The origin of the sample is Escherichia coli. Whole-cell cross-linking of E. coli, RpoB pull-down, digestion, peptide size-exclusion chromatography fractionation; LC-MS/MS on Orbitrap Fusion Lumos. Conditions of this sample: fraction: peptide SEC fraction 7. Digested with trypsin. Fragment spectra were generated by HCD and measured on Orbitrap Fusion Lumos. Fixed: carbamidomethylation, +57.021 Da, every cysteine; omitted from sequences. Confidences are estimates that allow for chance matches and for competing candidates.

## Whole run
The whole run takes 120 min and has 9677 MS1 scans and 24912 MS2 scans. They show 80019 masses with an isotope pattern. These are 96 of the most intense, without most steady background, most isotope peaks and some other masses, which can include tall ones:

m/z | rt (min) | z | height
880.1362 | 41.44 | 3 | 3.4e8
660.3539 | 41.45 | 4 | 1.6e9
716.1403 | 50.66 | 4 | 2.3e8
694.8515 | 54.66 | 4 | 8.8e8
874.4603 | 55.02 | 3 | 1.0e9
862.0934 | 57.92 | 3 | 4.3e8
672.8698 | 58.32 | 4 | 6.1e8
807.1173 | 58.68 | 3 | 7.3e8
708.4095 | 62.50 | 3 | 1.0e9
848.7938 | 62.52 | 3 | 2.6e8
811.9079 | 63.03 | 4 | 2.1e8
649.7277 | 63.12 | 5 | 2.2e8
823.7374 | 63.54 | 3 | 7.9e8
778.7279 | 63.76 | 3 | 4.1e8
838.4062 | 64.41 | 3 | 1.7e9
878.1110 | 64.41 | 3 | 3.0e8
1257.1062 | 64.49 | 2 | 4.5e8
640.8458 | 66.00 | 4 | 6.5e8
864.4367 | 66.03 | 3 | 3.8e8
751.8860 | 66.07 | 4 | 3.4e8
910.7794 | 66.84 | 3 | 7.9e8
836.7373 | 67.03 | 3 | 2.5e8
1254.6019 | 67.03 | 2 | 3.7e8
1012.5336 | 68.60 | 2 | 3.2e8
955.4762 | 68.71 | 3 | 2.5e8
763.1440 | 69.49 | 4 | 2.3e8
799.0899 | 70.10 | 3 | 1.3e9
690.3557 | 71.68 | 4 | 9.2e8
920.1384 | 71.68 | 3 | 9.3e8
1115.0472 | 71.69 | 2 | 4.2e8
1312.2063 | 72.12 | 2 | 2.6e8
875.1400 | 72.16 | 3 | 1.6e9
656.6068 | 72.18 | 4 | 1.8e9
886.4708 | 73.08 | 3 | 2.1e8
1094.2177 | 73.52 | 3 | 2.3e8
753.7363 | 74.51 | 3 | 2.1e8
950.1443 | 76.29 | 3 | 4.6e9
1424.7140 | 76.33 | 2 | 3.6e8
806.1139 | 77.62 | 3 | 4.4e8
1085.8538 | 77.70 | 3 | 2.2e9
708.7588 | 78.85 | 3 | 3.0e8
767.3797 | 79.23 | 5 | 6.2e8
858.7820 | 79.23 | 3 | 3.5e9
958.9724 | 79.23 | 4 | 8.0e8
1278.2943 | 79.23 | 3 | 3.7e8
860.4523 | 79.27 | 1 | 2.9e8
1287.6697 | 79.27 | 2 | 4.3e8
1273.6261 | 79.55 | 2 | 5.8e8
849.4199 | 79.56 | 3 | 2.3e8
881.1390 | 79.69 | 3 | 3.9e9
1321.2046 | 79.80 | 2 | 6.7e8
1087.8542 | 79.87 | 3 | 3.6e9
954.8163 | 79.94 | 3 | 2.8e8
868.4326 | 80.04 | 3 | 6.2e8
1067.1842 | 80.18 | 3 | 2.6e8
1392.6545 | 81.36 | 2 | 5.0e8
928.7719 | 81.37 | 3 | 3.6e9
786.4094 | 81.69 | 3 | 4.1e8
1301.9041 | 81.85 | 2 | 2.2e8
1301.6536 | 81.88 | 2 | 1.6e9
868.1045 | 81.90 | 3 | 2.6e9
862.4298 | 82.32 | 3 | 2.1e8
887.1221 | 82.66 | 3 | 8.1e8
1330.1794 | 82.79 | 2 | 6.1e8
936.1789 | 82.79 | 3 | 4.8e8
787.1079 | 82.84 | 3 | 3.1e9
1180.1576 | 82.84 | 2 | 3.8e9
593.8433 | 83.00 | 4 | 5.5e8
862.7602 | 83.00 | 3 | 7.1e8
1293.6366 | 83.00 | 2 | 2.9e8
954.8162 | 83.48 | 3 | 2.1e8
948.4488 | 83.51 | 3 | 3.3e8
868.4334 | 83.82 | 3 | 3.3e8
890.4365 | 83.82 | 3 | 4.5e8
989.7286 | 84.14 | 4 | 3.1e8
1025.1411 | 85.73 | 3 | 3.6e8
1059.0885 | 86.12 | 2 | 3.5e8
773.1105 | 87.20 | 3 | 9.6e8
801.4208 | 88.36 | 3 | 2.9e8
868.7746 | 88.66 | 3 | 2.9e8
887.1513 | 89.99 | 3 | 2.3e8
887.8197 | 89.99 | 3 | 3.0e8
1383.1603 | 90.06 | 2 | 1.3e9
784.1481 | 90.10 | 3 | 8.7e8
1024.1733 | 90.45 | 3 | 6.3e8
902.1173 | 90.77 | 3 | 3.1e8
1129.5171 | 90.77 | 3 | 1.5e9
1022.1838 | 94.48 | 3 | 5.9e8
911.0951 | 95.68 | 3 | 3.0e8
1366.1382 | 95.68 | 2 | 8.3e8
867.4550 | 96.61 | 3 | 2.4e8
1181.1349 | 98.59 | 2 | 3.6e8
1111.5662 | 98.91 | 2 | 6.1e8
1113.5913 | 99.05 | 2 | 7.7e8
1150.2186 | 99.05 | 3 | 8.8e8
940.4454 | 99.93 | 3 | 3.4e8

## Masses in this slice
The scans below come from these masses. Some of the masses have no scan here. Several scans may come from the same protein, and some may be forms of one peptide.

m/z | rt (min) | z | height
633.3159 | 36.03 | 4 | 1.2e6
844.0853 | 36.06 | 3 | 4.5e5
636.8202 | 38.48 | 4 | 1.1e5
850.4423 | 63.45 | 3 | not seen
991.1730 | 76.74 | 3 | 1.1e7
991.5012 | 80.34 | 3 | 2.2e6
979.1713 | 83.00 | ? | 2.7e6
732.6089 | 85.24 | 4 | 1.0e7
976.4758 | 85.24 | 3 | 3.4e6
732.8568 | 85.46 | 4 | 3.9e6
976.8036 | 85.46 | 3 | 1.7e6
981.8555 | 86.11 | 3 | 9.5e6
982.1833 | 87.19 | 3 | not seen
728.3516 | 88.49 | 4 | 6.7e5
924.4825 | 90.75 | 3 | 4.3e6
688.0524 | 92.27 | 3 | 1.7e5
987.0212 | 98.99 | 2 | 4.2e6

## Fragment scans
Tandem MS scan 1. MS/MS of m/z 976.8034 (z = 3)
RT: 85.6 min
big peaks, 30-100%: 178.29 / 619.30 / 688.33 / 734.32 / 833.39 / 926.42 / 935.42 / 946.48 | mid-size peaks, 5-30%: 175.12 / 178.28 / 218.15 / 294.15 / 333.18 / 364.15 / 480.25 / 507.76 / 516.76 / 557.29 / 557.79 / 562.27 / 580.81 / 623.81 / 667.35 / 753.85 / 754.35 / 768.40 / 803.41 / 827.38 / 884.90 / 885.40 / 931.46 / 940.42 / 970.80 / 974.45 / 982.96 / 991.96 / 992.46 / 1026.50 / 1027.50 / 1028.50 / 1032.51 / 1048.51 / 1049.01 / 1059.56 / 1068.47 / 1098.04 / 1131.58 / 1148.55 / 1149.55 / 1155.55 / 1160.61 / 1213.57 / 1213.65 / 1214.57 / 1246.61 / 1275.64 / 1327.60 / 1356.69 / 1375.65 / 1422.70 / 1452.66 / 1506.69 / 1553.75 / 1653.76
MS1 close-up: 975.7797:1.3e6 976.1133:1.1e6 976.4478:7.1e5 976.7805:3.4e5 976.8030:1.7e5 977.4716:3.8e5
Marked peaks: y6 (734.32), y7 (833.39), y8 (946.48), y5 (619.30), b16^2+ (935.42), b16-H2O^2+ (926.42), b12^2+ (688.33), b18^2+ M+1 (1049.01), parent-H2O^3+ (970.80), b12 (1375.65), y11 (1275.64), b13 (1506.69), b17-H2O^2+ (982.96), y9 (1059.56), b17^2+ M+1 (992.46), b18^2+ (1048.51), b10 (1131.58), b11^2+ (623.81), b13^2+ M+1 (754.35), y10 (1160.61), b14^2+ (827.38), b7 (803.41), b9 (1032.51), b15^2+ M+1 (885.40), b8 (931.46), y12 (1422.70), y1 (175.12), b20^2+ (1155.55), b11 (1246.61), b13^2+ (753.85), b17^2+ (991.96), b19^2+ (1098.04), y4 (562.27), b9^2+ (516.76), y10^2+ (580.81), y13 (1553.75), b14 (1653.76), b9-H2O^2+ (507.76), b15^2+ (884.90), internal FDT (364.15), b5-H2O (557.29)
Top candidate: RPFSSLDQTVDEMFDTLLVN[Deamidated]GSYHR (strong, 95%)
Source protein: PEP-dependent dihydroxyacetone kinase, dihydroxyacetone-binding subunit DhaK (dhaK, P76015)

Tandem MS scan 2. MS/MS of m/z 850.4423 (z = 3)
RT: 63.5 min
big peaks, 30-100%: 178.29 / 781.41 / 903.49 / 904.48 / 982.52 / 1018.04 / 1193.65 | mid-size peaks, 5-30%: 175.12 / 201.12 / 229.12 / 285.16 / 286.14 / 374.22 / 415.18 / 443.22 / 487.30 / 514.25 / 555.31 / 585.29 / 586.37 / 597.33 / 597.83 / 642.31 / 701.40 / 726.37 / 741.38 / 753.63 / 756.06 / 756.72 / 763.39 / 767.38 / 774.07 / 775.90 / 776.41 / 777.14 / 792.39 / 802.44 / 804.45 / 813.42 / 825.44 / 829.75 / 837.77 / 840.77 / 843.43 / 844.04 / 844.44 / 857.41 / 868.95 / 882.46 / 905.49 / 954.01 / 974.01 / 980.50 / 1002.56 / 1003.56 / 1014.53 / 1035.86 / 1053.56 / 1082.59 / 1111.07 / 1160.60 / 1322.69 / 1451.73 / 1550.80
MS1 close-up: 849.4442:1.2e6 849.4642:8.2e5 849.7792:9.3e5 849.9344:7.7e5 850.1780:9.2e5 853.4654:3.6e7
Marked peaks: y10 (1193.65), y18^2+ (982.52), y16^2+ (904.48), y19^2+ (1018.04), y6 (781.41), y15^2+ (868.95), y21^2+ (1111.07), b8 (741.38), b2 (229.12), y20^2+ (1053.56), b6 (585.29), y11 (1322.69), y7 (882.46), y17^2+ (954.01), b7 (642.31), y13^2+ M+1 (776.41), y12 (1451.73), y13 (1550.80), y13^2+ (775.90), y14^2+ (825.44), y1 (175.12), y22^2+ (1160.60), y10^2+ M+1 (597.83), y10^2+ (597.33), a2 (201.12), b4 (443.22), internal VDA (286.14), y22^3+ (774.07), b5 (514.25), y12^2+ (726.37), b11-H2O (980.50), y18-NH3^2+ (974.01)
Top candidate: LDVDAAGVASVVEEPTLTPHQFPR picked at isotope +1 (very strong, 99%)
Source protein: RecBCD enzyme subunit RecB (recB, P08394)

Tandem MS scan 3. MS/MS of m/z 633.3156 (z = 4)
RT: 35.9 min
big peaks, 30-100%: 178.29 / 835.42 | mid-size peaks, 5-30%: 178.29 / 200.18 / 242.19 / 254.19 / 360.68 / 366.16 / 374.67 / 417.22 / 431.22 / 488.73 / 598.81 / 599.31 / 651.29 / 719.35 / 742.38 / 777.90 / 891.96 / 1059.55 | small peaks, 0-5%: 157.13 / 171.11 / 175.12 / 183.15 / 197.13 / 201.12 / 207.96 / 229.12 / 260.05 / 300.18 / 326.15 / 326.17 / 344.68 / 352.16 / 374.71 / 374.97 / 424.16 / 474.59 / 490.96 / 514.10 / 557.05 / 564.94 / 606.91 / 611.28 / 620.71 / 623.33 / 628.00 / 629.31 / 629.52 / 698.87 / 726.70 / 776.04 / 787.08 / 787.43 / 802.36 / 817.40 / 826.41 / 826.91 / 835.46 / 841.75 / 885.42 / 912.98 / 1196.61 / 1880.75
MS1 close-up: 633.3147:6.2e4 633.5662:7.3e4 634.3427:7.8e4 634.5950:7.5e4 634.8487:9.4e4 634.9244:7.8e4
Marked peaks: y15^2+ (835.42), b6 (651.29), b7^2+ (374.67), y14^2+ (777.90), y9 (1059.55), b8^2+ (431.22), y13^2+ (742.38), b9^2+ (488.73), b7-NH3^2+ (366.16), y10^2+ M+1 (599.31), y10^2+ (598.81), y16^2+ (891.96), y15-NH3^2+ (826.91), y10 (1196.61), y15-H2O^2+ (826.41), y5^2+ (300.18), internal PLD (326.17), y1 (175.12), internal TV (201.12), y12^2+ (698.87), internal NHGD (424.16), b6^2+ (326.15), internal PV (197.13), internal LD (229.12)
Top candidate: INHGDNPLDASTVHPEAYPVVER (strong, 90%)
Source protein: Protein YhgF (yhgF, P46837)

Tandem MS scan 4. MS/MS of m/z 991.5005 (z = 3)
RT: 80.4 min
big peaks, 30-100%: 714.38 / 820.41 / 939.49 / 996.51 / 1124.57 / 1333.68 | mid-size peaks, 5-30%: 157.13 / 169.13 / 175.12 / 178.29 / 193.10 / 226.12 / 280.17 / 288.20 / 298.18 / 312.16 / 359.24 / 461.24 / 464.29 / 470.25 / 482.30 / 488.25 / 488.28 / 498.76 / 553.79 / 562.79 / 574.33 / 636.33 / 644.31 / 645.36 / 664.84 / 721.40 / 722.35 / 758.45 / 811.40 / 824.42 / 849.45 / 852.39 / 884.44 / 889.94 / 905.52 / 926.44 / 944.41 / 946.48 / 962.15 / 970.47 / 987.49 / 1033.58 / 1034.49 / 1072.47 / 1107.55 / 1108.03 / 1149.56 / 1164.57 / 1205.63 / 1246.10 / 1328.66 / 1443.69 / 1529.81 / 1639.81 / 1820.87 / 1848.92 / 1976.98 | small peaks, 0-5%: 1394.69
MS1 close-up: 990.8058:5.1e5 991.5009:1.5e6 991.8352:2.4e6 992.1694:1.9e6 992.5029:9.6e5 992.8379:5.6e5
Marked peaks: y9 (996.51), y6 (714.38), y15^2+ (820.41), y8 (939.49), b12 (1333.68), y10 (1124.57), y13 (1443.69), y20^2+ (1108.03), y19^2+ (1034.49), b6 (645.36), y18^2+ (970.47), y9^2+ (498.76), b7 (758.45), y12 (1328.66), y8^2+ (470.25), b8 (905.52), y15 (1639.81), y10^2+ (562.79), y1 (175.12), b9 (1033.58), internal PVDGFQ (644.31), y22^2+ (1246.10), y3 (359.24), b5-H2O (464.29), b14 (1529.81), y10-NH3 (1107.55), y13^2+ (722.35), internal PTV-H2O (280.17), y21^2+ (1164.57), b5 (482.30), a2 (157.13), internal PTVYLF (721.40), internal PTVYL (574.33), y4 (488.28), y15-H2O^2+ (811.40), y11^2+ (636.33), y12^2+ (664.84), b11 (1205.63), internal PVD (312.16), y8-H2O^2+ (461.24), y10-H2O^2+ (553.79), internal PTV (298.18), b17 (1848.92), internal QP (226.12), y2 (288.20), b18 (1976.98), y16^2+ (884.44), y25^2+ (1394.69)
Top candidate: AIPTVYLFQN[Deamidated]GQPVDGFQGPQPEEAIR (strong, 95%)
Source protein: Chaperedoxin (cnoX, P77395)

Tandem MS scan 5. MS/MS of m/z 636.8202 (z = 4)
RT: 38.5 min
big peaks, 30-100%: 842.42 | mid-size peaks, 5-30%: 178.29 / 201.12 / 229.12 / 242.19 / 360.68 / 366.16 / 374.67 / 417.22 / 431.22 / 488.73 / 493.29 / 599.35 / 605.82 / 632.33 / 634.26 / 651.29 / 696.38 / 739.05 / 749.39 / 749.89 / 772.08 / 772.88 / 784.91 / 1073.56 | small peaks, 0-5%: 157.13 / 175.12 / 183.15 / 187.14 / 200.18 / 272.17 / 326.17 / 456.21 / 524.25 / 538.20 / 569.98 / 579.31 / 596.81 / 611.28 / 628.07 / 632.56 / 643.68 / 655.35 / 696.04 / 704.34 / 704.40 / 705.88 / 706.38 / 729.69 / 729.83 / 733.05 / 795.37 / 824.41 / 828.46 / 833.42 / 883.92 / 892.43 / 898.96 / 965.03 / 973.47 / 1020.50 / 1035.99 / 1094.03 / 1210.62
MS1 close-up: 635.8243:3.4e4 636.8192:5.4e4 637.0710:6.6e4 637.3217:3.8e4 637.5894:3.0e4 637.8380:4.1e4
Compared with scan 3, this peptide measures about 14.02 Da heavier. Shared peaks include scan 3's b6, b7^2+, b8^2+, b9^2+ and y1. Shifted by that mass, divided by the ion's charge: that scan's y9 to 1073.56, y10 to 1210.62, y10^2+ to 605.82, y12^2+ to 705.88, y13^2+ to 749.39.
Marked peaks: y15^2+ (842.42), b6 (651.29), b7^2+ (374.67), y14^2+ (784.91), y9 (1073.56), y13^2+ M+1 (749.89), b8^2+ (431.22), y13^2+ (749.39), b9^2+ (488.73), internal TV (201.12), internal LD (229.12), b7-NH3^2+ (366.16), b6-NH3 (634.26), y10^2+ (605.82), y5 (599.35), y16^2+ (898.96), y10 (1210.62), y15-H2O^2+ (833.42), parent-NH3^4+ (632.56), b10^2+ (524.25), y1 (175.12), internal PLD (326.17), y11^2+ (655.35), y12^2+ M+1 (706.38), y12^2+ (705.88), b18^2+ (973.47), y10-H2O^2+ (596.81)
Top candidate: INHGDNPLDASTVHPE[Methyl]AYPVVER (strong, 85%); else other (very weak, 15%)
Source protein: Protein YhgF (yhgF, P46837)

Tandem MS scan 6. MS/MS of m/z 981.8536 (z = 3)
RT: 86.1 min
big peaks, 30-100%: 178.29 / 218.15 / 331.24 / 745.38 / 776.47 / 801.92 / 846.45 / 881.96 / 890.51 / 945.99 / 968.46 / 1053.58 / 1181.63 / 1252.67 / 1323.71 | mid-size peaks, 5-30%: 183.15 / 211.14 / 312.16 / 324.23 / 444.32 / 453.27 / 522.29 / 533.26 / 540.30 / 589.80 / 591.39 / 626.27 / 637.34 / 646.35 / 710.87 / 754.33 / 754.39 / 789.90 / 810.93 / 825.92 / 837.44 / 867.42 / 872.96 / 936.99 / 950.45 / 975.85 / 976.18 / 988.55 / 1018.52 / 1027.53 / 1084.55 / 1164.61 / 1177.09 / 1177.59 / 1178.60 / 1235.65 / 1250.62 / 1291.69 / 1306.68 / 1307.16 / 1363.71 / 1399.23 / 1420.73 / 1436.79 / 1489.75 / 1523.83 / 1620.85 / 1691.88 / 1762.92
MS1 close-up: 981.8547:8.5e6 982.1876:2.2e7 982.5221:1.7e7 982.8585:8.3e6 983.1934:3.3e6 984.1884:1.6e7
Marked peaks: y9 (1053.58), y11 (1252.67), y12 (1323.71), y10 (1181.63), y8 (890.51), b8 (968.46), y3 (331.24), b15^2+ (846.45), y2 (218.15), b13-H2O^2+ (745.38), b16^2+ (881.96), b14-H2O^2+ (801.92), b17^2+ (945.99), y7 (776.47), b7 (867.42), b8-H2O (950.45), b23^2+ (1307.16), b10 (1178.60), parent-NH3^3+ (976.18), b13^2+ (754.39), b11^2+ (646.35), b18^2+ (1027.53), b15-H2O^2+ (837.44), b12^2+ (710.87), y10-NH3 (1164.61), b24^2+ (1363.71), y5 (591.39), internal PILE (453.27), b16-H2O^2+ (872.96), y4 (444.32), b14^2+ (810.93), b22^2+ (1250.62), b6 (754.33), b10^2+ (589.80), b12 (1420.73), y11-NH3 (1235.65), b11 (1291.69), y12-NH3 (1306.68), b21^2+ M+1 (1177.59), b25^2+ (1399.23), parent-H2O^3+ (975.85), b19^2+ (1084.55), y14 (1523.83), b18-H2O^2+ (1018.52), internal PI-CO (183.15), internal PI (211.14), b9^2+ (533.26), y18^2+ (988.55), internal PIL (324.23), b15 (1691.88), y13 (1436.79), b17-H2O^2+ (936.99), b13-H2O (1489.75), b16 (1762.92), b21^2+ (1177.09), internal PILES (540.30), b5 (626.27), b11-H2O^2+ (637.34), b14 (1620.85)
Top candidate: SQHCLQLTPILESLAAQYNGQFILAK (very strong, 99%)
Source protein: Chaperedoxin (cnoX, P77395)

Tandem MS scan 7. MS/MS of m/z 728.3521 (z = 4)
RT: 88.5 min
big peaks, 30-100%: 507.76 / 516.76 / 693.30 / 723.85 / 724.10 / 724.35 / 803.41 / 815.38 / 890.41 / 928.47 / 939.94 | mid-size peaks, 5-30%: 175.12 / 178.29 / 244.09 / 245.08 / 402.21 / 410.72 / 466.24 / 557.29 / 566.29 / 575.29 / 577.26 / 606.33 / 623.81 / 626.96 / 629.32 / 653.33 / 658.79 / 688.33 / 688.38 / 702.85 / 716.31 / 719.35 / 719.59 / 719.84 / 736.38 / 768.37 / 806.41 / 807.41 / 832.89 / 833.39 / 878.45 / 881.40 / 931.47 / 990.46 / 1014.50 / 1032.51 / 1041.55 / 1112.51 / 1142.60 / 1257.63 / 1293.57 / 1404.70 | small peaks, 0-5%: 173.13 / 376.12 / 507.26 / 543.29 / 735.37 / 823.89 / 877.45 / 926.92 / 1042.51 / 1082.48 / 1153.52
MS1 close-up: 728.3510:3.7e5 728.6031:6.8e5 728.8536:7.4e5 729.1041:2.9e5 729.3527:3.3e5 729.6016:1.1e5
Against scan 1, the neutral mass is about 18.01 Da lighter. Shared peaks include that scan's b7, b8, b9, b9^2+, b11^2+, b12^2+ and y1. Shifted by that mass: scan 1's y6 to 716.31, y7 to 815.38, y8 to 928.47, y9 to 1041.55, y10 to 1142.60.
Marked peaks: y15^2+ (890.41), parent-NH3^4+ M+1 (724.35), parent-NH3^4+ (724.10), y16^2+ (939.94), b9^2+ (516.76), y7 (815.38), parent-H2O^4+ (723.85), y8 (928.47), b9-H2O^2+ (507.76), b7 (803.41), y17^2+ (990.46), b5-H2O (557.29), y6 (716.31), b9-H2O (1014.50), b6 (688.38), b9 (1032.51), b8 (931.47), y12^2+ (702.85), b8^2+ (466.24), y13^2+ (768.37), y14^2+ M+1 (833.39), b7^2+ (402.21), b5 (575.29), y14^2+ (832.89), y11 (1257.63), b10^2+ (566.29), y10 (1142.60), y9 (1041.55), internal DE (245.08), b12^2+ (688.33), y16^3+ (626.96), b11^2+ (623.81), y11^2+ (629.32), y12 (1404.70), y1 (175.12), internal DQ (244.09), y15-H2O^2+ (881.40), internal DEM (376.12), y14-H2O^2+ (823.89), b16-NH3^2+ (926.92)
Top candidate: RPFSSLDQTVDEMFDTLLVN[Ammonia-loss]GSYHR (moderate, 70%); else other (very weak, 30%)
Source protein: PEP-dependent dihydroxyacetone kinase, dihydroxyacetone-binding subunit DhaK (dhaK, P76015), if the peptide is right

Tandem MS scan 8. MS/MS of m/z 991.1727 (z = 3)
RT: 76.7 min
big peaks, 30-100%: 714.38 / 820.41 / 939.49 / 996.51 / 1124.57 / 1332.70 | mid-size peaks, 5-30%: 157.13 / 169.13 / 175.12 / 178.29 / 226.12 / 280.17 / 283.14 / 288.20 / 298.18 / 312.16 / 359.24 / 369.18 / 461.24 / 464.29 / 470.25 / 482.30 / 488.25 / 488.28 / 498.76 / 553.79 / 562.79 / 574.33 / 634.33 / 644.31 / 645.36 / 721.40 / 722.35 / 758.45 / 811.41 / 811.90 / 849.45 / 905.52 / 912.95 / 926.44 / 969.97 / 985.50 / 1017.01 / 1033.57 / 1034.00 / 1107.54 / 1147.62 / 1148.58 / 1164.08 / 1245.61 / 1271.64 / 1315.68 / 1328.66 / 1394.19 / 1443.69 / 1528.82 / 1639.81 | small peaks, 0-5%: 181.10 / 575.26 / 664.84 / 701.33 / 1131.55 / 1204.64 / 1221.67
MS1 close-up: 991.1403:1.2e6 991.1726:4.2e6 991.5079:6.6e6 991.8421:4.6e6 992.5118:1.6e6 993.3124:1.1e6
Against scan 4, the neutral mass is about 0.98 Da lighter. The peaks in common include scan 4's y10, y10^2+, y12, y12^2+, y13, y13^2+, y15 and y15^2+. Moved by the same mass, divided by the ion's charge: that scan's b11 to 1204.64, b12 to 1332.70, b14 to 1528.82, y18^2+ to 969.97, y19^2+ to 1034.00.
Marked peaks: y9 (996.51), y15^2+ (820.41), y6 (714.38), y8 (939.49), b12 (1332.70), y10 (1124.57), y13 (1443.69), y15 (1639.81), y20^2+ (1107.54), y12 (1328.66), b6 (645.36), y9^2+ (498.76), y8^2+ (470.25), b7 (758.45), y1 (175.12), internal PVDGFQ (644.31), y10^2+ (562.79), b8 (905.52), b5-H2O (464.29), y19^2+ (1034.00), b9 (1033.57), y22^2+ (1245.61), y3 (359.24), internal PTV-H2O (280.17), b5 (482.30), internal PVD (312.16), b12-NH3 (1315.68), internal PTVYLF (721.40), internal PTVYL (574.33), y13^2+ (722.35), y15-NH3^2+ (811.90), a2 (157.13), y18^2+ (969.97), y25^2+ (1394.19), y4 (488.28), b14 (1528.82), internal PTV (298.18), y8-H2O^2+ (461.24), b10 (1147.62), y21^2+ (1164.08), internal PVDG (369.18), parent-NH3^3+ (985.50), y2 (288.20), y17^2+ (912.95), y11 (1271.64), internal GQP (283.14), y10-H2O^2+ (553.79), y15-H2O^2+ (811.41), internal QP (226.12), b11 (1204.64), y12^2+ (664.84)
Top candidate: AIPTVYLFQNGQPVDGFQGPQPEEAIR (very strong, 99%)
Source protein: Chaperedoxin (cnoX, P77395)

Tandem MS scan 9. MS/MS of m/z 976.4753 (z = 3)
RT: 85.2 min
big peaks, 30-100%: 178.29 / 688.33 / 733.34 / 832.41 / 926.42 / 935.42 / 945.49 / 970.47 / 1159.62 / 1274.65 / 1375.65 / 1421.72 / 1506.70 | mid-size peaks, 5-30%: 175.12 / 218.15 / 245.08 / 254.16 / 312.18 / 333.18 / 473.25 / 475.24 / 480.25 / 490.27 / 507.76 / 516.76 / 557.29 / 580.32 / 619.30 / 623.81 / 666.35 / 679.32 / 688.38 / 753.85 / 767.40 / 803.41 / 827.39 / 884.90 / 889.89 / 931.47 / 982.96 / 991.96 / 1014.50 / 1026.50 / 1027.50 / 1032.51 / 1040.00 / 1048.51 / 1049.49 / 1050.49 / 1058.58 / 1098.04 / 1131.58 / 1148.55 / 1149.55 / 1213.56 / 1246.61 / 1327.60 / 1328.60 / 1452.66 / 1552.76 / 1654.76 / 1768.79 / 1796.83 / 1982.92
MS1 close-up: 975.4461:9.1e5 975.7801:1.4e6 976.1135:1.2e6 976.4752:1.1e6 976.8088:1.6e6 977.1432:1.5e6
Compared with scan 1, this peptide measures about 0.98 Da lighter. The peaks in common include that scan's b14^2+, b15^2+, b16^2+, b17^2+, b18^2+, b19^2+, y1 and y5. Shifted by that mass: scan 1's y6 to 733.34, y7 to 832.41, y8 to 945.49, y9 to 1058.58, y10 to 1159.62.
Marked peaks: y7 (832.41), y8 (945.49), y6 (733.34), b12^2+ (688.33), y11 (1274.65), b16^2+ (935.42), b16-H2O^2+ (926.42), b13 (1506.70), y10 (1159.62), parent-H2O^3+ (970.47), y12 (1421.72), b12 (1375.65), y9 (1058.58), y5 (619.30), b17-H2O^2+ (982.96), b10 (1131.58), b11^2+ (623.81), b7 (803.41), b11 (1246.61), b18^2+ (1048.51), b9 (1032.51), b8 (931.47), b17^2+ (991.96), y1 (175.12), b9-H2O^2+ (507.76), b13^2+ (753.85), b15^2+ (884.90), b9^2+ (516.76), y10^2+ (580.32), b14^2+ (827.39), b15 (1768.79), b5-H2O (557.29), b18-NH3^2+ (1040.00), y2 (312.18), y13 (1552.76), b6 (688.38), b19^2+ (1098.04), b2 (254.16), b12-H2O^2+ (679.32), b9-H2O (1014.50), internal DE (245.08), y8^2+ (473.25), b17 (1982.92), y3 (475.24), y15 (1796.83)
Top candidate: RPFSSLDQTVDEMFDTLLVNGSYHR (strong, 95%)
Source protein: PEP-dependent dihydroxyacetone kinase, dihydroxyacetone-binding subunit DhaK (dhaK, P76015)
Probable second peptide in the scan: GVLGYTEDDVVSTDFNGEVCTSVFDAK/3 at m/z 975.45, with y2 (218.15), y3 (333.18), y4 (480.25), b5 (490.27), y6 (666.35), y7 (767.40), y9 (1026.50), b10 (1049.49), b11 (1148.55)

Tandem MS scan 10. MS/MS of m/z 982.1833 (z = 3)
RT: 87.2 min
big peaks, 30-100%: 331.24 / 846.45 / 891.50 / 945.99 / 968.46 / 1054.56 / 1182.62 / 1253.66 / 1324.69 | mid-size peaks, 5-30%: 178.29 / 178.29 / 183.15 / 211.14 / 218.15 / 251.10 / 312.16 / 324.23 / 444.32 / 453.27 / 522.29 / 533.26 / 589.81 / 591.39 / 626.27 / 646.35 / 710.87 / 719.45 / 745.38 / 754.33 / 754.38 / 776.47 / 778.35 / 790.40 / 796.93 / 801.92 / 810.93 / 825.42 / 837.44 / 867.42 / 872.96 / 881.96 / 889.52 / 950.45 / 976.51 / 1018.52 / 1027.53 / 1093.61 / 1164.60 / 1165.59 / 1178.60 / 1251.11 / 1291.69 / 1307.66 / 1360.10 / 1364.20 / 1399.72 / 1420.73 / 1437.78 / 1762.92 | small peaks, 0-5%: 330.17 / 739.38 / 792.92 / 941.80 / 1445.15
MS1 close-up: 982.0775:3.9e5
Compared with scan 6, this peptide measures about 0.99 Da heavier. The peaks in common include that scan's b16^2+, b17^2+, b18^2+, y2, y3, y4, y5 and y7. Shifted by that mass, divided by the ion's charge: that scan's b22^2+ to 1251.11, b23^2+ to 1307.66, b24^2+ to 1364.20, b25^2+ to 1399.72, y8 to 891.50.
Marked peaks: y9 (1054.56), y8 (891.50), y11 (1253.66), b8 (968.46), y12 (1324.69), y10 (1182.62), y3 (331.24), b15^2+ (846.45), b17^2+ (945.99), b16^2+ (881.96), b18^2+ (1027.53), b13-H2O^2+ (745.38), b14-H2O^2+ (801.92), b10 (1178.60), y2 (218.15), b7 (867.42), b8-H2O (950.45), b23^2+ (1307.66), y7 (776.47), y10-NH3 (1165.59), b13^2+ (754.38), b15-H2O^2+ (837.44), b10^2+ (589.81), b12^2+ (710.87), internal PILE (453.27), y4 (444.32), b6 (754.33), b14^2+ (810.93), b24^2+ (1364.20), parent-NH3^3+ (976.51), b11 (1291.69), y5 (591.39), internal PI-CO (183.15), b18-H2O^2+ (1018.52), b11^2+ (646.35), internal PIL (324.23), b12 (1420.73), internal PI (211.14), b16-H2O^2+ (872.96), b25^2+ (1399.72), b22^2+ (1251.11), internal LES-H2O (312.16), b16 (1762.92), b9^2+ (533.26), b5 (626.27), y13 (1437.78), y6 (719.45), internal LES (330.17)
Top candidate: SQHCLQLTPILESLAAQYN[Deamidated]GQFILAK (very strong, 99%)
Source protein: Chaperedoxin (cnoX, P77395)

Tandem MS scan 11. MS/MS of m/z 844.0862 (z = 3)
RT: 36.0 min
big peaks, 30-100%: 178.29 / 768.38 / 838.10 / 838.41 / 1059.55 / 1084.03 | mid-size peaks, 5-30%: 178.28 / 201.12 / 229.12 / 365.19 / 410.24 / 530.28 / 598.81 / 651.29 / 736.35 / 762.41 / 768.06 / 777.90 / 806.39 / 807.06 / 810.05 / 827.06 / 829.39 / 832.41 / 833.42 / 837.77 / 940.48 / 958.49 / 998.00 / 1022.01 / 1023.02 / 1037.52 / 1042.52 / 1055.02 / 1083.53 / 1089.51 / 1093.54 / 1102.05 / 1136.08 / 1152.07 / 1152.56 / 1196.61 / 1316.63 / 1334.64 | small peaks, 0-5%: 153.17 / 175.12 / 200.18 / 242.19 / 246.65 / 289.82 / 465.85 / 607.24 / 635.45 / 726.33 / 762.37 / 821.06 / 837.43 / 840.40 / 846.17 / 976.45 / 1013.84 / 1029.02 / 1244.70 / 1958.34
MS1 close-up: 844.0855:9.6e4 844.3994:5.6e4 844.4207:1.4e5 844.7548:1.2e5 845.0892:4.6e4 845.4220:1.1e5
The same neutral mass as scan 3, in a different charge state and at about the same time. Recurring here: that scan's b6, y1, y9, y10, y10^2+ and y14^2+.
Marked peaks: y9 (1059.55), y21^3+ (768.38), parent-NH3^3+ (838.41), y20^2+ M+1 (1084.03), y20^2+ (1083.53), b14^2+ (736.35), y10 (1196.61), y17^2+ (940.48), y10^2+ (598.81), y19^2+ (1055.02), b3 (365.19), y14^2+ (777.90), y9^2+ (530.28), y22^3+ (806.39), b13 (1334.64), b13-H2O (1316.63), b6 (651.29), y9-NH3 (1042.52), y21^2+ (1152.07), y6 (762.41), b9 (976.45), y1 (175.12)
Top candidate: INHGDNPLDASTVHPEAYPVVER (strong, 90%)
Source protein: Protein YhgF (yhgF, P46837)

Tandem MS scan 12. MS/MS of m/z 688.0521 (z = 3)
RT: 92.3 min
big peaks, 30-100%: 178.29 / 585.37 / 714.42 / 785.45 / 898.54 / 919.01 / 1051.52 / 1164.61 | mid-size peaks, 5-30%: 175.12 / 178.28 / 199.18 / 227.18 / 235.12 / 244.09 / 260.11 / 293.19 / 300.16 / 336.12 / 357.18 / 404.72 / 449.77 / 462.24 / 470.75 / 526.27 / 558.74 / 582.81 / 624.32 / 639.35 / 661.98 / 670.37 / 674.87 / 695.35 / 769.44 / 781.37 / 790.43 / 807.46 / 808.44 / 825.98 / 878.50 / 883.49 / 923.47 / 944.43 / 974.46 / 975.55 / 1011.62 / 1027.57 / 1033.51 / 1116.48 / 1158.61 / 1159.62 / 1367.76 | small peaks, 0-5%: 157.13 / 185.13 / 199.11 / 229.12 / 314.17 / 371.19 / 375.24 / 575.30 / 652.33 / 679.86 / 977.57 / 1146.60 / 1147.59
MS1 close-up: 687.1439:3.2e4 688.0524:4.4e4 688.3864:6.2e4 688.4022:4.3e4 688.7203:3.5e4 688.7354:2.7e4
Marked peaks: y7 (785.45), y5 (585.37), y8 (898.54), b9 (1051.52), y6 (714.42), b10 (1164.61), b7 (808.44), b10^2+ (582.81), b6 (695.35), internal LL-CO (199.18), b9^2+ (526.27), internal LL (227.18), internal DQ (244.09), b11^2+ (639.35), b8 (923.47), y9 (1011.62), b8^2+ (462.24), b12^2+ (674.87), b7^2+ (404.72), y5^2+ (293.19), b9-H2O (1033.51), internal IDQ (357.18), b5 (624.32), b7-H2O (790.43), y1 (175.12), y8^2+ (449.77), internal AID (300.16), b2 (235.12), internal ID (229.12), internal AI (185.13), b10-H2O (1146.60), internal AI-CO (157.13), y3 (375.24), internal EAI (314.17), b10-NH3 (1147.59)
Top candidate: HPLFEAIDQLLAEPLSIR (very strong, 99%)
Source protein: RecBCD enzyme subunit RecB (recB, P08394)

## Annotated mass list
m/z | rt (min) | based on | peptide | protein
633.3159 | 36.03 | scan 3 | INHGDNPLDASTVHPEAYPVVER | yhgF
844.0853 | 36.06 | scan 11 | INHGDNPLDASTVHPEAYPVVER | yhgF
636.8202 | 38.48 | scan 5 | INHGDNPLDASTVHPE[Methyl]AYPVVER | yhgF
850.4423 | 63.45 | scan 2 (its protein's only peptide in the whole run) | LDVDAAGVASVVEEPTLTPHQFPR picked at isotope +1 | recB (rests on one peptide)
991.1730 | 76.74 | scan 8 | AIPTVYLFQNGQPVDGFQGPQPEEAIR | cnoX
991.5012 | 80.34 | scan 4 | AIPTVYLFQN[Deamidated]GQPVDGFQGPQPEEAIR | cnoX
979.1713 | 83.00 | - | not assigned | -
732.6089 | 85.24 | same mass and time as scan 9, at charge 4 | RPFSSLDQTVDEMFDTLLVNGSYHR | dhaK
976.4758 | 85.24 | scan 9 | RPFSSLDQTVDEMFDTLLVNGSYHR | dhaK
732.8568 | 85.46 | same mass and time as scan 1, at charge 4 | RPFSSLDQTVDEMFDTLLVN[Deamidated]GSYHR | dhaK
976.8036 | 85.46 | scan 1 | RPFSSLDQTVDEMFDTLLVN[Deamidated]GSYHR | dhaK
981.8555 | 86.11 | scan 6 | SQHCLQLTPILESLAAQYNGQFILAK | cnoX
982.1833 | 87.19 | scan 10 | SQHCLQLTPILESLAAQYN[Deamidated]GQFILAK | cnoX
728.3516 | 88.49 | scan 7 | RPFSSLDQTVDEMFDTLLVN[Ammonia-loss]GSYHR (uncertain) | dhaK, if the peptide is right
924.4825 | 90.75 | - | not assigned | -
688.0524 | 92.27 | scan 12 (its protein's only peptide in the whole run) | HPLFEAIDQLLAEPLSIR | recB (rests on one peptide)
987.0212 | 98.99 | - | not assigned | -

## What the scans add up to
- Scans 2 and 12: 2 peptides of RecBCD enzyme subunit RecB (recB, P08394). These scans cover residues 307-324 and 924-947 of its 1180 residues.
- Scans 4, 6, 8 and 10: 2 peptides of Chaperedoxin (cnoX, P77395). These scans cover residues 35-60 and 77-103 of its 284 residues.